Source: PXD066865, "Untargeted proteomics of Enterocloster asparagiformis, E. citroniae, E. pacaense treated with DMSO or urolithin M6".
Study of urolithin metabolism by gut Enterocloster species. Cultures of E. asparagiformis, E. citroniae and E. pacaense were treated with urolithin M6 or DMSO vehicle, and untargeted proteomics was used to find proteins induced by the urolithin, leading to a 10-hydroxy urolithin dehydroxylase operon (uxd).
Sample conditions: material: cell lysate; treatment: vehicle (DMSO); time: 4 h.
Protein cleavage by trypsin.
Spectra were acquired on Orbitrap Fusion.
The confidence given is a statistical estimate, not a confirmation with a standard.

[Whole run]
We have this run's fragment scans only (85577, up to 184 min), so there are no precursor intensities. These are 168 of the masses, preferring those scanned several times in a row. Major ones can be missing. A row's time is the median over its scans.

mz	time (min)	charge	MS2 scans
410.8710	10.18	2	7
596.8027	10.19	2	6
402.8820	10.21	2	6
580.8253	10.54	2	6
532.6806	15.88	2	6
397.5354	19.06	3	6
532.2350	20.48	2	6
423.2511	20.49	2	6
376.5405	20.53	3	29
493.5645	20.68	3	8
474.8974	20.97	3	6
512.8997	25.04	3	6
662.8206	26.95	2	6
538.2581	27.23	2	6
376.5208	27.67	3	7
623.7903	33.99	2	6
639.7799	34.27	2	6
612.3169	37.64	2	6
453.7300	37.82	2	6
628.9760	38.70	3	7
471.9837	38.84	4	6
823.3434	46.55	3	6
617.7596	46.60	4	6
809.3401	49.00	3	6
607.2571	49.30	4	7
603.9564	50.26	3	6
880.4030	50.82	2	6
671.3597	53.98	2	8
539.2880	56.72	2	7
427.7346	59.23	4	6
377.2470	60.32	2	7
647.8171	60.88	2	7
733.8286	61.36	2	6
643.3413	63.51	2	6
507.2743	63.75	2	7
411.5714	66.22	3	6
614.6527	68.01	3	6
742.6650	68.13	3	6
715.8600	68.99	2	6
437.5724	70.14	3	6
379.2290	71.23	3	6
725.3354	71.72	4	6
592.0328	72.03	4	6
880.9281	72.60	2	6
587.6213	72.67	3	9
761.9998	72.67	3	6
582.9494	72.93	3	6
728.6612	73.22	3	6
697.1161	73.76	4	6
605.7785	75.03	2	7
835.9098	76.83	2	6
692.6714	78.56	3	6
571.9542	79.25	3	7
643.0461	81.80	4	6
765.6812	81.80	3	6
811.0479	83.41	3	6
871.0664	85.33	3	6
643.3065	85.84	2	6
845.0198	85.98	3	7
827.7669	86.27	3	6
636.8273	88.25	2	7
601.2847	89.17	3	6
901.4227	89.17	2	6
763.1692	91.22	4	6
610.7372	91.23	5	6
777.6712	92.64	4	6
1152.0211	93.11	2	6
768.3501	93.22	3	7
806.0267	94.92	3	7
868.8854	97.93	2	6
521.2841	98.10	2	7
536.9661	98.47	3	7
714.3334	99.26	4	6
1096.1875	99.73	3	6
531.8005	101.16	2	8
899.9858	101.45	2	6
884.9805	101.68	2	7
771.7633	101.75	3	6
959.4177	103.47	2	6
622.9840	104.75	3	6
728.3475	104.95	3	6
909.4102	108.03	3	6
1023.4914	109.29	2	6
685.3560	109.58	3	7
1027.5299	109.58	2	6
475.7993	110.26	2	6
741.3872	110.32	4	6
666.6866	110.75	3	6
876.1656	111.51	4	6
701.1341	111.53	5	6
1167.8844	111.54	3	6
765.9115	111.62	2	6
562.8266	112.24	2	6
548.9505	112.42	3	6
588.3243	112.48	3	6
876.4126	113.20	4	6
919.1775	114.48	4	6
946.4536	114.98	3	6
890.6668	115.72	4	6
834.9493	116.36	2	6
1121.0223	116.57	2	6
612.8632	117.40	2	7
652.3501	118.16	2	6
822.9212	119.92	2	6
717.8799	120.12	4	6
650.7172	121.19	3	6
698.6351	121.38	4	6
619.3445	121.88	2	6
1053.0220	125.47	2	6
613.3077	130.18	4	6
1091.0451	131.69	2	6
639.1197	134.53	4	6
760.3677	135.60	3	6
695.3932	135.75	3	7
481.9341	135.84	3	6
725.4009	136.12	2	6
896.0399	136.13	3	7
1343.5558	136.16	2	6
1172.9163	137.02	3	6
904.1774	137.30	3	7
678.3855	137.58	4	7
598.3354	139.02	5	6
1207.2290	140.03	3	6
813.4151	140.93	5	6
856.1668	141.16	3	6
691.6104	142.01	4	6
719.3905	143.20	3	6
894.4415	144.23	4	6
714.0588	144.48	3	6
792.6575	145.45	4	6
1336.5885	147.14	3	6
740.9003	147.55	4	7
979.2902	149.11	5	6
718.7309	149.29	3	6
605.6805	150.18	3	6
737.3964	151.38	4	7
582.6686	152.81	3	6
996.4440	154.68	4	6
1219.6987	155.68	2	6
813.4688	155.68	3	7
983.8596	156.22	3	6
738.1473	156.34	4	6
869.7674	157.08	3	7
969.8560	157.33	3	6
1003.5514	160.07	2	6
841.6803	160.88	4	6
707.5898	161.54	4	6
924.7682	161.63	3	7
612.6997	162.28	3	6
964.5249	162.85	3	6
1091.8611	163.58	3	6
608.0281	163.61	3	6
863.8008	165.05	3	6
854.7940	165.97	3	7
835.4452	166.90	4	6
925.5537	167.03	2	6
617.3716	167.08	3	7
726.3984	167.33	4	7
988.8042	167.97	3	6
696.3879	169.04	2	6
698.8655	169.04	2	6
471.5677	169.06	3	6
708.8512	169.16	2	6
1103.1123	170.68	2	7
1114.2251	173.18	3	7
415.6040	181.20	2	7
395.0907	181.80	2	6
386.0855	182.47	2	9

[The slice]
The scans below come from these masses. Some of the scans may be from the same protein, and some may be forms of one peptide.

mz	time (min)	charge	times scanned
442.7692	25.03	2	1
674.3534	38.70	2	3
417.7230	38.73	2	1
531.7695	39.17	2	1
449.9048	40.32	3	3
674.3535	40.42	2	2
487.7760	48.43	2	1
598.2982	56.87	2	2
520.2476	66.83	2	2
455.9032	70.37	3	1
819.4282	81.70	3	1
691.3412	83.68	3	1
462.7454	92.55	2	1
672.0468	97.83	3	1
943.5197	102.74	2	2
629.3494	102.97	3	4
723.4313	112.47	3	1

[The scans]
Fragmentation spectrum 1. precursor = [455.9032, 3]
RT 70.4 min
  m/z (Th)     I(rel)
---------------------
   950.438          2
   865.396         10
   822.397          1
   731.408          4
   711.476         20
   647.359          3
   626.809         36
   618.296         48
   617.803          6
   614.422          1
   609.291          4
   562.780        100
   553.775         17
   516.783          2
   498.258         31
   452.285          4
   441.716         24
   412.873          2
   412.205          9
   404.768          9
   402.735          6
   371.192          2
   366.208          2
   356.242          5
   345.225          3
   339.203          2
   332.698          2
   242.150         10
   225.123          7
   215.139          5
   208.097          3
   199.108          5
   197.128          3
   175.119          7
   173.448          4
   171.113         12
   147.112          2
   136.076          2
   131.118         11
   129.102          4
Assignments:
175.119 y(1)
345.225 y(3)
332.698 y(5)++
441.716 y(7)++
498.258 y(8)++
562.780 y(9)++
626.809 y(10)++
242.150 b(2)
371.192 b(3)
647.359 y(5)-NH3
865.396 y(7)-NH3
553.775 y(9)-H2O++
617.803 y(10)-H2O++
618.296 y(10)-NH3++
225.123 b(2)-NH3
171.113 int IG
136.076 Imm-Y
Sequence: LQEIGC[+58.0055]YRGIR (highly likely)

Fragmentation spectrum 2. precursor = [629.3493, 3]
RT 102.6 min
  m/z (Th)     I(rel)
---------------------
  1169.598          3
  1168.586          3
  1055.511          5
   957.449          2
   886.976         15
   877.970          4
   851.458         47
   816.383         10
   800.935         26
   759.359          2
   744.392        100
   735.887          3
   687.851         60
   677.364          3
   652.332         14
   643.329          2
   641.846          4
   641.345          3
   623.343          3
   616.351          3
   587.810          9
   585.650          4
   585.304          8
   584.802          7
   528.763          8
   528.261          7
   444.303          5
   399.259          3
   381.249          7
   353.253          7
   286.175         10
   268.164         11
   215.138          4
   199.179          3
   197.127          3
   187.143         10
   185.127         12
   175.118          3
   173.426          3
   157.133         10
Assignments:
175.118 y(1)
444.303 y(3)
616.351 y(5)
587.810 y(10)++
652.332 y(11)++
687.851 y(12)++
744.392 y(13)++
800.935 y(14)++
851.458 y(15)++
886.976 y(16)++
185.127 b(2)
286.175 b(3)
399.259 b(4)
643.329 y(11)-H2O++
877.970 y(16)-H2O++
268.164 b(3)-H2O
381.249 b(4)-H2O
157.133 a(2)
623.343 parent-H2O+++
187.143 int TI-CO
197.127 int TI-H2O
215.138 int TI
Sequence: LATIIAETQTVEGDLRR (almost certain)

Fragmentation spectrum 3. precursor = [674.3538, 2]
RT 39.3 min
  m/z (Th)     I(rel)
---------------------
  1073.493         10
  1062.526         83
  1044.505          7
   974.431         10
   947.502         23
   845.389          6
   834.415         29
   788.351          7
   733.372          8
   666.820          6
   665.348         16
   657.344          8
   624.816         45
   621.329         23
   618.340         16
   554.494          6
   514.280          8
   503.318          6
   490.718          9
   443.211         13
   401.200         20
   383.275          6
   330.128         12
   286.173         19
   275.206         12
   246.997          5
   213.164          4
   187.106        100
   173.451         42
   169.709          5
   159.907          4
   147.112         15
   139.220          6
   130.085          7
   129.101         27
Assignments:
147.112 y(1)
275.206 y(2)
503.318 y(4)
618.340 y(5)
733.372 y(6)
834.415 y(7)
947.502 y(8)
1062.526 y(9)
624.816 y(10)++
286.173 b(2)
401.200 b(3)
514.280 b(4)
845.389 b(7)
974.431 b(8)
1073.493 b(9)
129.101 y(1)-H2O
130.085 y(1)-NH3
1044.505 y(9)-H2O
665.348 parent-H2O++
Sequence: VK(+58.01)DLTDDEVKK (more likely than not)

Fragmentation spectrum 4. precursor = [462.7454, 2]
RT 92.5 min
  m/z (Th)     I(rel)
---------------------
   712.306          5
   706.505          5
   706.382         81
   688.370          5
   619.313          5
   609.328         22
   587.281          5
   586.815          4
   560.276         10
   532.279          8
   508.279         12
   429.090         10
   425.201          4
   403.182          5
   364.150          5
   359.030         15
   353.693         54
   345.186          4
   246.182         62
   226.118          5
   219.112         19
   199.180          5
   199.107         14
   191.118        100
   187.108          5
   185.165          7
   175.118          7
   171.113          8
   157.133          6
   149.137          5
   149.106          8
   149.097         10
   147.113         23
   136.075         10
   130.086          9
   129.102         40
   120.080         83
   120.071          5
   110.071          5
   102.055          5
Assignments:
147.113 y(1)
246.182 y(2)
508.279 y(4)
609.328 y(5)
706.382 y(6)
353.693 y(6)++
219.112 b(2)
129.102 y(1)-H2O
130.086 y(1)-NH3
688.370 y(6)-H2O
191.118 a(2)
171.113 int PT-CO
199.107 int PT
364.150 int TFD
560.276 int PTFDV
120.080 Imm-F
Sequence: AFPTFDVK (almost certain)

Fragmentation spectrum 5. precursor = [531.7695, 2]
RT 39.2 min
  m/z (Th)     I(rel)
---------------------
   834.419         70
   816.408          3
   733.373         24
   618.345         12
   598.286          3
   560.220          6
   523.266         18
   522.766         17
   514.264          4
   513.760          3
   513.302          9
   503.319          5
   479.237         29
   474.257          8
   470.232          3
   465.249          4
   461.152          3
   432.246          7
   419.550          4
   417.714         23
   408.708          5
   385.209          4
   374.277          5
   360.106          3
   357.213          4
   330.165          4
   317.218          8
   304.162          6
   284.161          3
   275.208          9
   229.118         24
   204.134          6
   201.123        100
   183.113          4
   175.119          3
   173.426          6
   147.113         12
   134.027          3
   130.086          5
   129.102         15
Assignments:
147.113 y(1)
275.208 y(2)
374.277 y(3)
503.319 y(4)
618.345 y(5)
733.373 y(6)
834.419 y(7)
417.714 y(7)++
474.257 y(8)++
229.118 b(2)
330.165 b(3)
560.220 b(5)
129.102 y(1)-H2O
130.086 y(1)-NH3
816.408 y(7)-H2O
408.708 y(7)-H2O++
465.249 y(8)-H2O++
201.123 a(2)
522.766 parent-H2O++
357.213 int EVK
360.106 int DDE
461.152 int TDDE
523.266 parent-H2O++ iso1
Sequence: DLTDDEVKK (almost certain)

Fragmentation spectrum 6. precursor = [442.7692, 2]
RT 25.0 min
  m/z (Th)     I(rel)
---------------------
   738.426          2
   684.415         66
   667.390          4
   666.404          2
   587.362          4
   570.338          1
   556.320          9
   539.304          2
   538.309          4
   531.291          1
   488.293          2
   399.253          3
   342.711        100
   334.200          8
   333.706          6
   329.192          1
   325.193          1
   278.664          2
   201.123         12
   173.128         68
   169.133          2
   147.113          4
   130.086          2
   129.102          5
Assignments:
147.113 y(1)
488.293 y(4)
587.362 y(5)
684.415 y(6)
342.711 y(6)++
399.253 y(7)++
201.123 b(2)
738.426 b(7)
129.102 y(1)-H2O
130.086 y(1)-NH3
570.338 y(5)-NH3
667.390 y(6)-NH3
334.200 y(6)-NH3++
173.128 a(2)
538.309 int PVRGQ
Sequence: SLPVRGQK (almost certain)

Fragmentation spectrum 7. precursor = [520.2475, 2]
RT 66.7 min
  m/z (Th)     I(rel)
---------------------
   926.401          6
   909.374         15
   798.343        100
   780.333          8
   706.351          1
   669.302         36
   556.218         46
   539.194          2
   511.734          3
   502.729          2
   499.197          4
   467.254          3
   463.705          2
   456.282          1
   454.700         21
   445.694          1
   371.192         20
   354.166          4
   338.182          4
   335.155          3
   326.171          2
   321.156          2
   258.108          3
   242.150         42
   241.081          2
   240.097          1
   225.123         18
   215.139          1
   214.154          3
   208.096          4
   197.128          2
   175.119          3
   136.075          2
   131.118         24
Against scan 1, this peptide measures about 326.21 Da lighter. Recurring here: that scan's b(2), b(3) and y(1). Moved by the same mass, divided by the ion's charge: that scan's y(8)++ to 335.155 (y(5)++ here), y(10)++ to 463.705 (y(7)++ here).
Assignments:
175.119 y(1)
338.182 y(2)
499.197 y(3)
556.218 y(4)
669.302 y(5)
335.155 y(5)++
798.343 y(6)
926.401 y(7)
463.705 y(7)++
242.150 b(2)
371.192 b(3)
321.156 y(2)-NH3
539.194 y(4)-NH3
780.333 y(6)-H2O
909.374 y(7)-NH3
454.700 y(7)-H2O++
225.123 b(2)-NH3
354.166 b(3)-NH3
467.254 b(4)-NH3
214.154 a(2)
511.734 parent-NH3++
240.097 int QE-H2O
258.108 int QE
136.075 Imm-Y
Sequence: LQEIGC[+58.0055]YR (highly likely)

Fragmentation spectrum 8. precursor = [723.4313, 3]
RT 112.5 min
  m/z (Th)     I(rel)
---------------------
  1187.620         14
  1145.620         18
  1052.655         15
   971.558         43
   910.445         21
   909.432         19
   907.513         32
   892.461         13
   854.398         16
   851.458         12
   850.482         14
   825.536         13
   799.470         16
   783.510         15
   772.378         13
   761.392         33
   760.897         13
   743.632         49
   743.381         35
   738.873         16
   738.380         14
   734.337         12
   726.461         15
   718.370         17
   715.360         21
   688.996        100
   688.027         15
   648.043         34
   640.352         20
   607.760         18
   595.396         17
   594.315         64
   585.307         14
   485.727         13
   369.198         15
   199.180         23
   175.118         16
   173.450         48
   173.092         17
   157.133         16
Assignments:
175.118 y(1)
726.461 y(6)
825.536 y(7)
1052.655 y(9)
799.470 y(14)++
907.513 y(16)++
971.558 y(17)++
648.043 y(17)+++
595.396 y(5)-NH3
199.180 a(2)
Sequence: IIKDTGEFVINLVNKPLVR (highly likely)

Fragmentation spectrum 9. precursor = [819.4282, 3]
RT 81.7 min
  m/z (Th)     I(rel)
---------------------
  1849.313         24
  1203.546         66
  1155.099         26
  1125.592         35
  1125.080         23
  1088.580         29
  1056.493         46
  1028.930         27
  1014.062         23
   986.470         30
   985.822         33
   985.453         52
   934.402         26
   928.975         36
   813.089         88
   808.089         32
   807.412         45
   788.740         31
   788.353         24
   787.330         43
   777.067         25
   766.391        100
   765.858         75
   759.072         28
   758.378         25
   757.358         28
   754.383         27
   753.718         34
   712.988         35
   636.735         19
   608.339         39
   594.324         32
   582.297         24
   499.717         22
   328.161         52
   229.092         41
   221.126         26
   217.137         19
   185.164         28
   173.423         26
Assignments: no ion series assigned
Sequence: unidentified

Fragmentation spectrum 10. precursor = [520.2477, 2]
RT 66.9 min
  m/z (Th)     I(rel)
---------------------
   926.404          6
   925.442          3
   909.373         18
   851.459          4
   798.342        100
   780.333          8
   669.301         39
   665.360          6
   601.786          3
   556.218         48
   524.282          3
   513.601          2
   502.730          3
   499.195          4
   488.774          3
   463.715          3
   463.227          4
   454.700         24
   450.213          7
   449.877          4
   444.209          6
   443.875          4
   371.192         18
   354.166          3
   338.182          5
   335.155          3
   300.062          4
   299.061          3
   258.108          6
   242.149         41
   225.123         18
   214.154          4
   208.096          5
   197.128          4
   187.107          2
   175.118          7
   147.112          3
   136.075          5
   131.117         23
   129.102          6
The same precursor as scan 7 and at about the same time. Shared peaks include scan 7's y(1), y(2), y(3), y(4), y(5), y(5)++, y(6) and y(7).
Assignments:
175.118 y(1)
338.182 y(2)
499.195 y(3)
556.218 y(4)
669.301 y(5)
335.155 y(5)++
798.342 y(6)
926.404 y(7)
242.149 b(2)
371.192 b(3)
780.333 y(6)-H2O
909.373 y(7)-NH3
454.700 y(7)-H2O++
225.123 b(2)-NH3
354.166 b(3)-NH3
214.154 a(2)
258.108 int QE
136.075 Imm-Y
Sequence: LQEIGC[+58.0055]YR (highly likely)

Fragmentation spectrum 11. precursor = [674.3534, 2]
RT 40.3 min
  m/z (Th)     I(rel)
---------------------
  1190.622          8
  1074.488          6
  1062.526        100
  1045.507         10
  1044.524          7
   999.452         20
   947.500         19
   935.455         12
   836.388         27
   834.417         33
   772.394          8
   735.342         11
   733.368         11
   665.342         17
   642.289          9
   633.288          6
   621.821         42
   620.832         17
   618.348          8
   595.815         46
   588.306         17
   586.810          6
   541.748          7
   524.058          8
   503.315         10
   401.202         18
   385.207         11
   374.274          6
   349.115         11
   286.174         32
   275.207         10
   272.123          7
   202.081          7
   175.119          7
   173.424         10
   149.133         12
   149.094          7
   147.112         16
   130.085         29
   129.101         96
Assignments: no ion series assigned
Sequence: unknown

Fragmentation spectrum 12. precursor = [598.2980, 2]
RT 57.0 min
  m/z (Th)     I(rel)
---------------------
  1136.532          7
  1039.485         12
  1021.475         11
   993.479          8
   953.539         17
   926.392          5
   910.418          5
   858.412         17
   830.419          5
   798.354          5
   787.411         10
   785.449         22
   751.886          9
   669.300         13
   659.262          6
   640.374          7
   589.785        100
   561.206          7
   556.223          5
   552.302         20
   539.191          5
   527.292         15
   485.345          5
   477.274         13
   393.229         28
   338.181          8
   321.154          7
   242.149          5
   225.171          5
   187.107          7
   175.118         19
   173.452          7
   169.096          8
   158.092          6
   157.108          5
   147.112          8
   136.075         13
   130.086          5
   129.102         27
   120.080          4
Relative to scan 10, this peptide measures about 156.10 Da heavier. Shared peaks include that scan's y(1), y(2), y(4), y(5) and y(7). Moved by the same mass: that scan's b(3) to 527.292 (b(4) here).
Assignments:
175.118 y(1)
338.181 y(2)
556.223 y(4)
669.300 y(5)
926.392 y(7)
1039.485 y(8)
527.292 b(4)
640.374 b(5)
858.412 b(7)
1021.475 b(8)
157.108 y(1)-H2O
158.092 y(1)-NH3
321.154 y(2)-NH3
539.191 y(4)-NH3
830.419 a(7)
993.479 a(8)
589.785 parent-NH3++
242.149 int LQ
136.075 Imm-Y
Sequence: RLQEIGC[+58.0055]YR (highly likely)

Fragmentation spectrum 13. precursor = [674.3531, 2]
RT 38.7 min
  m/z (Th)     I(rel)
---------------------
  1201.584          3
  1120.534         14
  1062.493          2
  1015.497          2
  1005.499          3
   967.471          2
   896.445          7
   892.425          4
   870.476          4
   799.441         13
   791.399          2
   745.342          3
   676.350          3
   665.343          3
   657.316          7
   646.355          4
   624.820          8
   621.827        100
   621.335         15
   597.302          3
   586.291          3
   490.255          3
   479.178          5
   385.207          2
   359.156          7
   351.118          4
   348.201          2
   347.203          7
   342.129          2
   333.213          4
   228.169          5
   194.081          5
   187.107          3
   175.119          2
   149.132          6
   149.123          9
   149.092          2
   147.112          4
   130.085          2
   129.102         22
Assignments:
147.112 y(1)
333.213 y(2)
676.350 y(5)
892.425 y(7)
1005.499 y(8)
1120.534 y(9)
624.820 y(10)++
228.169 b(2)
1015.497 b(9)
1201.584 b(10)
129.102 y(1)-H2O
130.085 y(1)-NH3
665.343 parent-H2O++
Sequence: VKDLTDDEVK(+58.01)K (more likely than not)

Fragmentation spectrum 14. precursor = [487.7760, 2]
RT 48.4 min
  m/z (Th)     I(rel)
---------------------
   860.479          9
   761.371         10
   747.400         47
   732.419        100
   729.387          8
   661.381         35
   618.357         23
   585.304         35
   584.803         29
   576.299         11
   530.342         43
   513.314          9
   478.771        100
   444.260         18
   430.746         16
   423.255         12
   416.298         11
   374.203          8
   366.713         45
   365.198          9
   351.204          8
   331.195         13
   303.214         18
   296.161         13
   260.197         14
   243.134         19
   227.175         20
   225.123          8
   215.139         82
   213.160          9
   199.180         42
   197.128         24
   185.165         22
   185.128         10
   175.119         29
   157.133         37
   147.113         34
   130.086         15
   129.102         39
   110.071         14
Assignments:
175.119 y(1)
303.214 y(2)
416.298 y(3)
530.342 y(4)
661.381 y(5)
331.195 y(5)++
732.419 y(6)
366.713 y(6)++
423.255 y(7)++
243.134 b(2)
513.314 y(4)-NH3
225.123 b(2)-H2O
296.161 b(3)-H2O
215.139 a(2)
478.771 parent-H2O++
157.133 int IA-CO
185.128 int IA
Sequence: EIAMNIKR (almost certain)

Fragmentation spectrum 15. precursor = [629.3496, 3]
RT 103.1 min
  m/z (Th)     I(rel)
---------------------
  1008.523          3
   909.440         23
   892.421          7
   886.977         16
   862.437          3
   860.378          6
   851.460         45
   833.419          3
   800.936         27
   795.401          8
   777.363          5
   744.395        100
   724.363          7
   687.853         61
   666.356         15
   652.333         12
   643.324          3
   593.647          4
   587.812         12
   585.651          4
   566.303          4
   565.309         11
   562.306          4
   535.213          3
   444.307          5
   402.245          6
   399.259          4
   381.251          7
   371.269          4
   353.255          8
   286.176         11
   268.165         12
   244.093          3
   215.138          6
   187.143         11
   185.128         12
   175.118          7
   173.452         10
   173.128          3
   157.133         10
Same precursor as scan 2 and at about the same time. Recurring here: scan 2's y(3), y(10)++, y(11)++, y(12)++, y(13)++, y(14)++, y(15)++ and y(16)++.
Assignments:
175.118 y(1)
444.307 y(3)
587.812 y(10)++
652.333 y(11)++
687.853 y(12)++
744.395 y(13)++
800.936 y(14)++
851.460 y(15)++
886.977 y(16)++
185.128 b(2)
286.176 b(3)
399.259 b(4)
643.324 y(11)-H2O++
268.165 b(3)-H2O
381.251 b(4)-H2O
157.133 a(2)
187.143 int TI-CO
215.138 int TI
Sequence: LATIIAETQTVEGDLRR (almost certain)

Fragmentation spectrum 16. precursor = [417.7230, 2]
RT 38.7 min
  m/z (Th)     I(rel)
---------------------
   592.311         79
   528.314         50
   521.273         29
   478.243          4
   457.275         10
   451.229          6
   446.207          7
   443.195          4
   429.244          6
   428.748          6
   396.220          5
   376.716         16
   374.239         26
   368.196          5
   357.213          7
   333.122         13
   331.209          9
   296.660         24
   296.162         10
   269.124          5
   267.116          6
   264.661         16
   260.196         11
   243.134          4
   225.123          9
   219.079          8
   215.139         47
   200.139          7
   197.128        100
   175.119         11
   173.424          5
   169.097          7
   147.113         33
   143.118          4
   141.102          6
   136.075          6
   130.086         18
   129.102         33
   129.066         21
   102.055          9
Against scan 14, this peptide measures about 140.11 Da lighter. Shared peaks include that scan's b(2). Shifted by that mass, divided by the ion's charge: scan 14's y(5) to 521.273 (y(4) here), y(6) to 592.311 (y(5) here), y(6)++ to 296.660 (y(5)++ here).
Assignments:
147.113 y(1)
260.196 y(2)
374.239 y(3)
521.273 y(4)
592.311 y(5)
296.660 y(5)++
243.134 b(2)
129.102 y(1)-H2O
130.086 y(1)-NH3
357.213 y(3)-NH3
457.275 y(4)-CH4SO
528.314 y(5)-CH4SO
264.661 y(5)-CH4SO++
225.123 b(2)-H2O
296.162 b(3)-H2O
443.195 b(4)-H2O
102.055 a(1)
215.139 a(2)
219.079 int AM(+15.99)
333.122 int AM(+15.99)N
446.207 int IAM(+15.99)N
Sequence: EIAM(+15.99)NIK (highly likely)

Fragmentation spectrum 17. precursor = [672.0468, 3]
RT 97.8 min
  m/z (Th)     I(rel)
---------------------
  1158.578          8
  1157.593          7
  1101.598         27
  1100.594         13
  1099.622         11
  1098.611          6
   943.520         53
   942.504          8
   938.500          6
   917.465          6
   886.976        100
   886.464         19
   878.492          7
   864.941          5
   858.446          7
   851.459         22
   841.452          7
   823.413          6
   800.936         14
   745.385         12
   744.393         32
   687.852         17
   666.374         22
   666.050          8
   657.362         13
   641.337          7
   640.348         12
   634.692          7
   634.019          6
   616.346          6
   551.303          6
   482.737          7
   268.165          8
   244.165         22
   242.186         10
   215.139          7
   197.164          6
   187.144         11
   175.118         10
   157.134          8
Compared with scan 15, the neutral mass is about 128.09 Da heavier. Shared peaks include that scan's y(1), y(12)++, y(13)++, y(14)++, y(15)++ and y(16)++.
Assignments:
175.118 y(1)
616.346 y(5)
687.852 y(12)++
744.393 y(13)++
800.936 y(14)++
851.459 y(15)++
886.976 y(16)++
943.520 y(17)++
242.186 b(2)
1157.593 y(10)-NH3
666.050 parent-H2O+++
666.374 parent-NH3+++
187.144 int TI-CO
215.139 int TI
Sequence: KLATIIAETQTVEGDLRR (almost certain)

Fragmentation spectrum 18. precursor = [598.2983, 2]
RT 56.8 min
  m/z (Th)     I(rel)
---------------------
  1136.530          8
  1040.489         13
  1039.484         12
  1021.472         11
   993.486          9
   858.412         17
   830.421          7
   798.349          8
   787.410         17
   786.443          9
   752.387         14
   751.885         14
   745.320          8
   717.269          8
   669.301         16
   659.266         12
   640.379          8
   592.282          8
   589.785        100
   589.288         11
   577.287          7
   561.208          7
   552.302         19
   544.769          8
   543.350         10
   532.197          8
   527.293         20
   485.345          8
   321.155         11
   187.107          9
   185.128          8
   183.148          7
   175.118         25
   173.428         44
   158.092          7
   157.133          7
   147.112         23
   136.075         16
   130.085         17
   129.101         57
The same precursor as scan 12 and at about the same time. Recurring here: scan 12's b(4), b(5), b(7), b(8), y(1), y(5) and y(8).
Assignments:
175.118 y(1)
669.301 y(5)
798.349 y(6)
1039.484 y(8)
527.293 b(4)
640.379 b(5)
858.412 b(7)
1021.472 b(8)
158.092 y(1)-NH3
321.155 y(2)-NH3
830.421 a(7)
993.486 a(8)
589.288 parent-H2O++
589.785 parent-NH3++
136.075 Imm-Y
1040.489 y(8) iso1
Sequence: RLQEIGC[+58.0055]YR (highly likely)

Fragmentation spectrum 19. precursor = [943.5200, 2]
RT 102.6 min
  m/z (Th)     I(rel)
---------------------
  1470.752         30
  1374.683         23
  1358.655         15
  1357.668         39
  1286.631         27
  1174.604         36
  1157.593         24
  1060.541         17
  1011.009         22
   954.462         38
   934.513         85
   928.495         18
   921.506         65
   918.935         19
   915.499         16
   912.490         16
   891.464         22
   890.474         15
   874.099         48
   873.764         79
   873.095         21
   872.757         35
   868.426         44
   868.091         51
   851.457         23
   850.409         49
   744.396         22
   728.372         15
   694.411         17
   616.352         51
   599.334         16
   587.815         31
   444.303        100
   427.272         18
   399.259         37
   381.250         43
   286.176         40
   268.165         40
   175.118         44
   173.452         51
Same neutral mass as scan 2, at another charge and at about the same time. Recurring here: that scan's b(3), b(4), y(1), y(3), y(5), y(10)++, y(13)++ and y(15)++.
Assignments:
175.118 y(1)
444.303 y(3)
616.352 y(5)
1174.604 y(10)
587.815 y(10)++
1374.683 y(12)
744.396 y(13)++
851.457 y(15)++
286.176 b(3)
399.259 b(4)
427.272 y(3)-NH3
599.334 y(5)-NH3
728.372 y(6)-NH3
928.495 y(8)-NH3
1157.593 y(10)-NH3
1286.631 y(11)-NH3
1357.668 y(12)-NH3
1470.752 y(13)-NH3
268.165 b(3)-H2O
381.250 b(4)-H2O
694.411 b(7)-H2O
934.513 parent-H2O++
Sequence: LATIIAETQTVEGDLRR (almost certain)

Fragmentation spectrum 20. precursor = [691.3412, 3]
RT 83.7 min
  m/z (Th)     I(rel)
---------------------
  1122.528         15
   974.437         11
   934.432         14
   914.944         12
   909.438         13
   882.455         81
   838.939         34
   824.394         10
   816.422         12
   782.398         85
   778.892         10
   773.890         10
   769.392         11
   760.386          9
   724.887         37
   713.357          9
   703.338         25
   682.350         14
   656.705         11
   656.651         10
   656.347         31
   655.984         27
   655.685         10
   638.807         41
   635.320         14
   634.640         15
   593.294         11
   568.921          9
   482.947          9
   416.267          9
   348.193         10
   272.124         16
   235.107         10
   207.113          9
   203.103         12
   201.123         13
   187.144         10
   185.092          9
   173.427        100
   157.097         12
Assignments: no ion series assigned
Sequence: unidentified

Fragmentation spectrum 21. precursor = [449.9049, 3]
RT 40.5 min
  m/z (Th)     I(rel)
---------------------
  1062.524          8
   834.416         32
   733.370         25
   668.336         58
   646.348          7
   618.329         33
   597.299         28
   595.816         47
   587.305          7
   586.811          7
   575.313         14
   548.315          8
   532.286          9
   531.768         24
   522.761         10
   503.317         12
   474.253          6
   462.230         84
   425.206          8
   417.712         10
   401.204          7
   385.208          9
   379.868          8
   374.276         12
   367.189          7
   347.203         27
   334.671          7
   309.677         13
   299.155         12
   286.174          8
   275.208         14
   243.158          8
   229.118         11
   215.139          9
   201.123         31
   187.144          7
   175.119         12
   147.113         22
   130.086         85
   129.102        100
Against scan 5, the neutral mass is about 285.17 Da heavier. Shared peaks include that scan's y(1), y(2), y(3), y(4), y(6), y(7), y(7)++ and y(8)++.
Assignments:
147.113 y(1)
275.208 y(2)
374.276 y(3)
503.317 y(4)
309.677 y(5)++
733.370 y(6)
367.189 y(6)++
834.416 y(7)
417.712 y(7)++
474.253 y(8)++
1062.524 y(9)
531.768 y(9)++
286.174 b(2)
401.204 b(3)
129.102 y(1)-H2O
130.086 y(1)-NH3
243.158 y(4)-H2O++
522.761 y(9)-H2O++
Sequence: VK(+58.01)DLTDDEVKK (about even)

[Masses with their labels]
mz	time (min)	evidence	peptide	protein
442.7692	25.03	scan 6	SLPVRGQK	rpsM
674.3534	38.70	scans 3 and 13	VKDLTDDEVK(+58.01)K (uncertain)	rpsM, if the peptide is right
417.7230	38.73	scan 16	EIAM(+15.99)NIK	rpsM
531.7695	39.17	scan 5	DLTDDEVKK	rpsM
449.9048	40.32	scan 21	VK(+58.01)DLTDDEVKK (uncertain)	rpsM, if the peptide is right
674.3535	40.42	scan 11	unknown	-
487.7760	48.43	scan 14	EIAMNIKR	rpsM
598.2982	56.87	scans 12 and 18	RLQEIGC[+58.0055]YR	rpsM
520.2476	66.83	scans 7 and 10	LQEIGC[+58.0055]YR	rpsM
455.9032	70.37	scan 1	LQEIGC[+58.0055]YRGIR	rpsM
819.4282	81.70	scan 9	unknown	-
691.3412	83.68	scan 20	unknown	-
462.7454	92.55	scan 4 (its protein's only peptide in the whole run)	AFPTFDVK	HTH OST-type domain-containing protein (C0D331) (rests on one peptide)
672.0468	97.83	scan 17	KLATIIAETQTVEGDLRR	rpsM
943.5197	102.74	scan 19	LATIIAETQTVEGDLRR	rpsM
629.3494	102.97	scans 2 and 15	LATIIAETQTVEGDLRR	rpsM
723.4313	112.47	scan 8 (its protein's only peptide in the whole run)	IIKDTGEFVINLVNKPLVR	Flavin reductase-like protein (C0D822) (rests on one peptide)

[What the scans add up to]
- Scans 1, 2, 5, 6, 7, 10, 12, 14, 15, 16, 17, 18 and 19: 9 peptides of Small ribosomal subunit protein uS13 (rpsM, A0ABV1D8Q8, Enterocloster hominis). These scans cover residues 47-91 and 95-102 of its 122 residues. Scans 3, 13 and 21 may belong here too.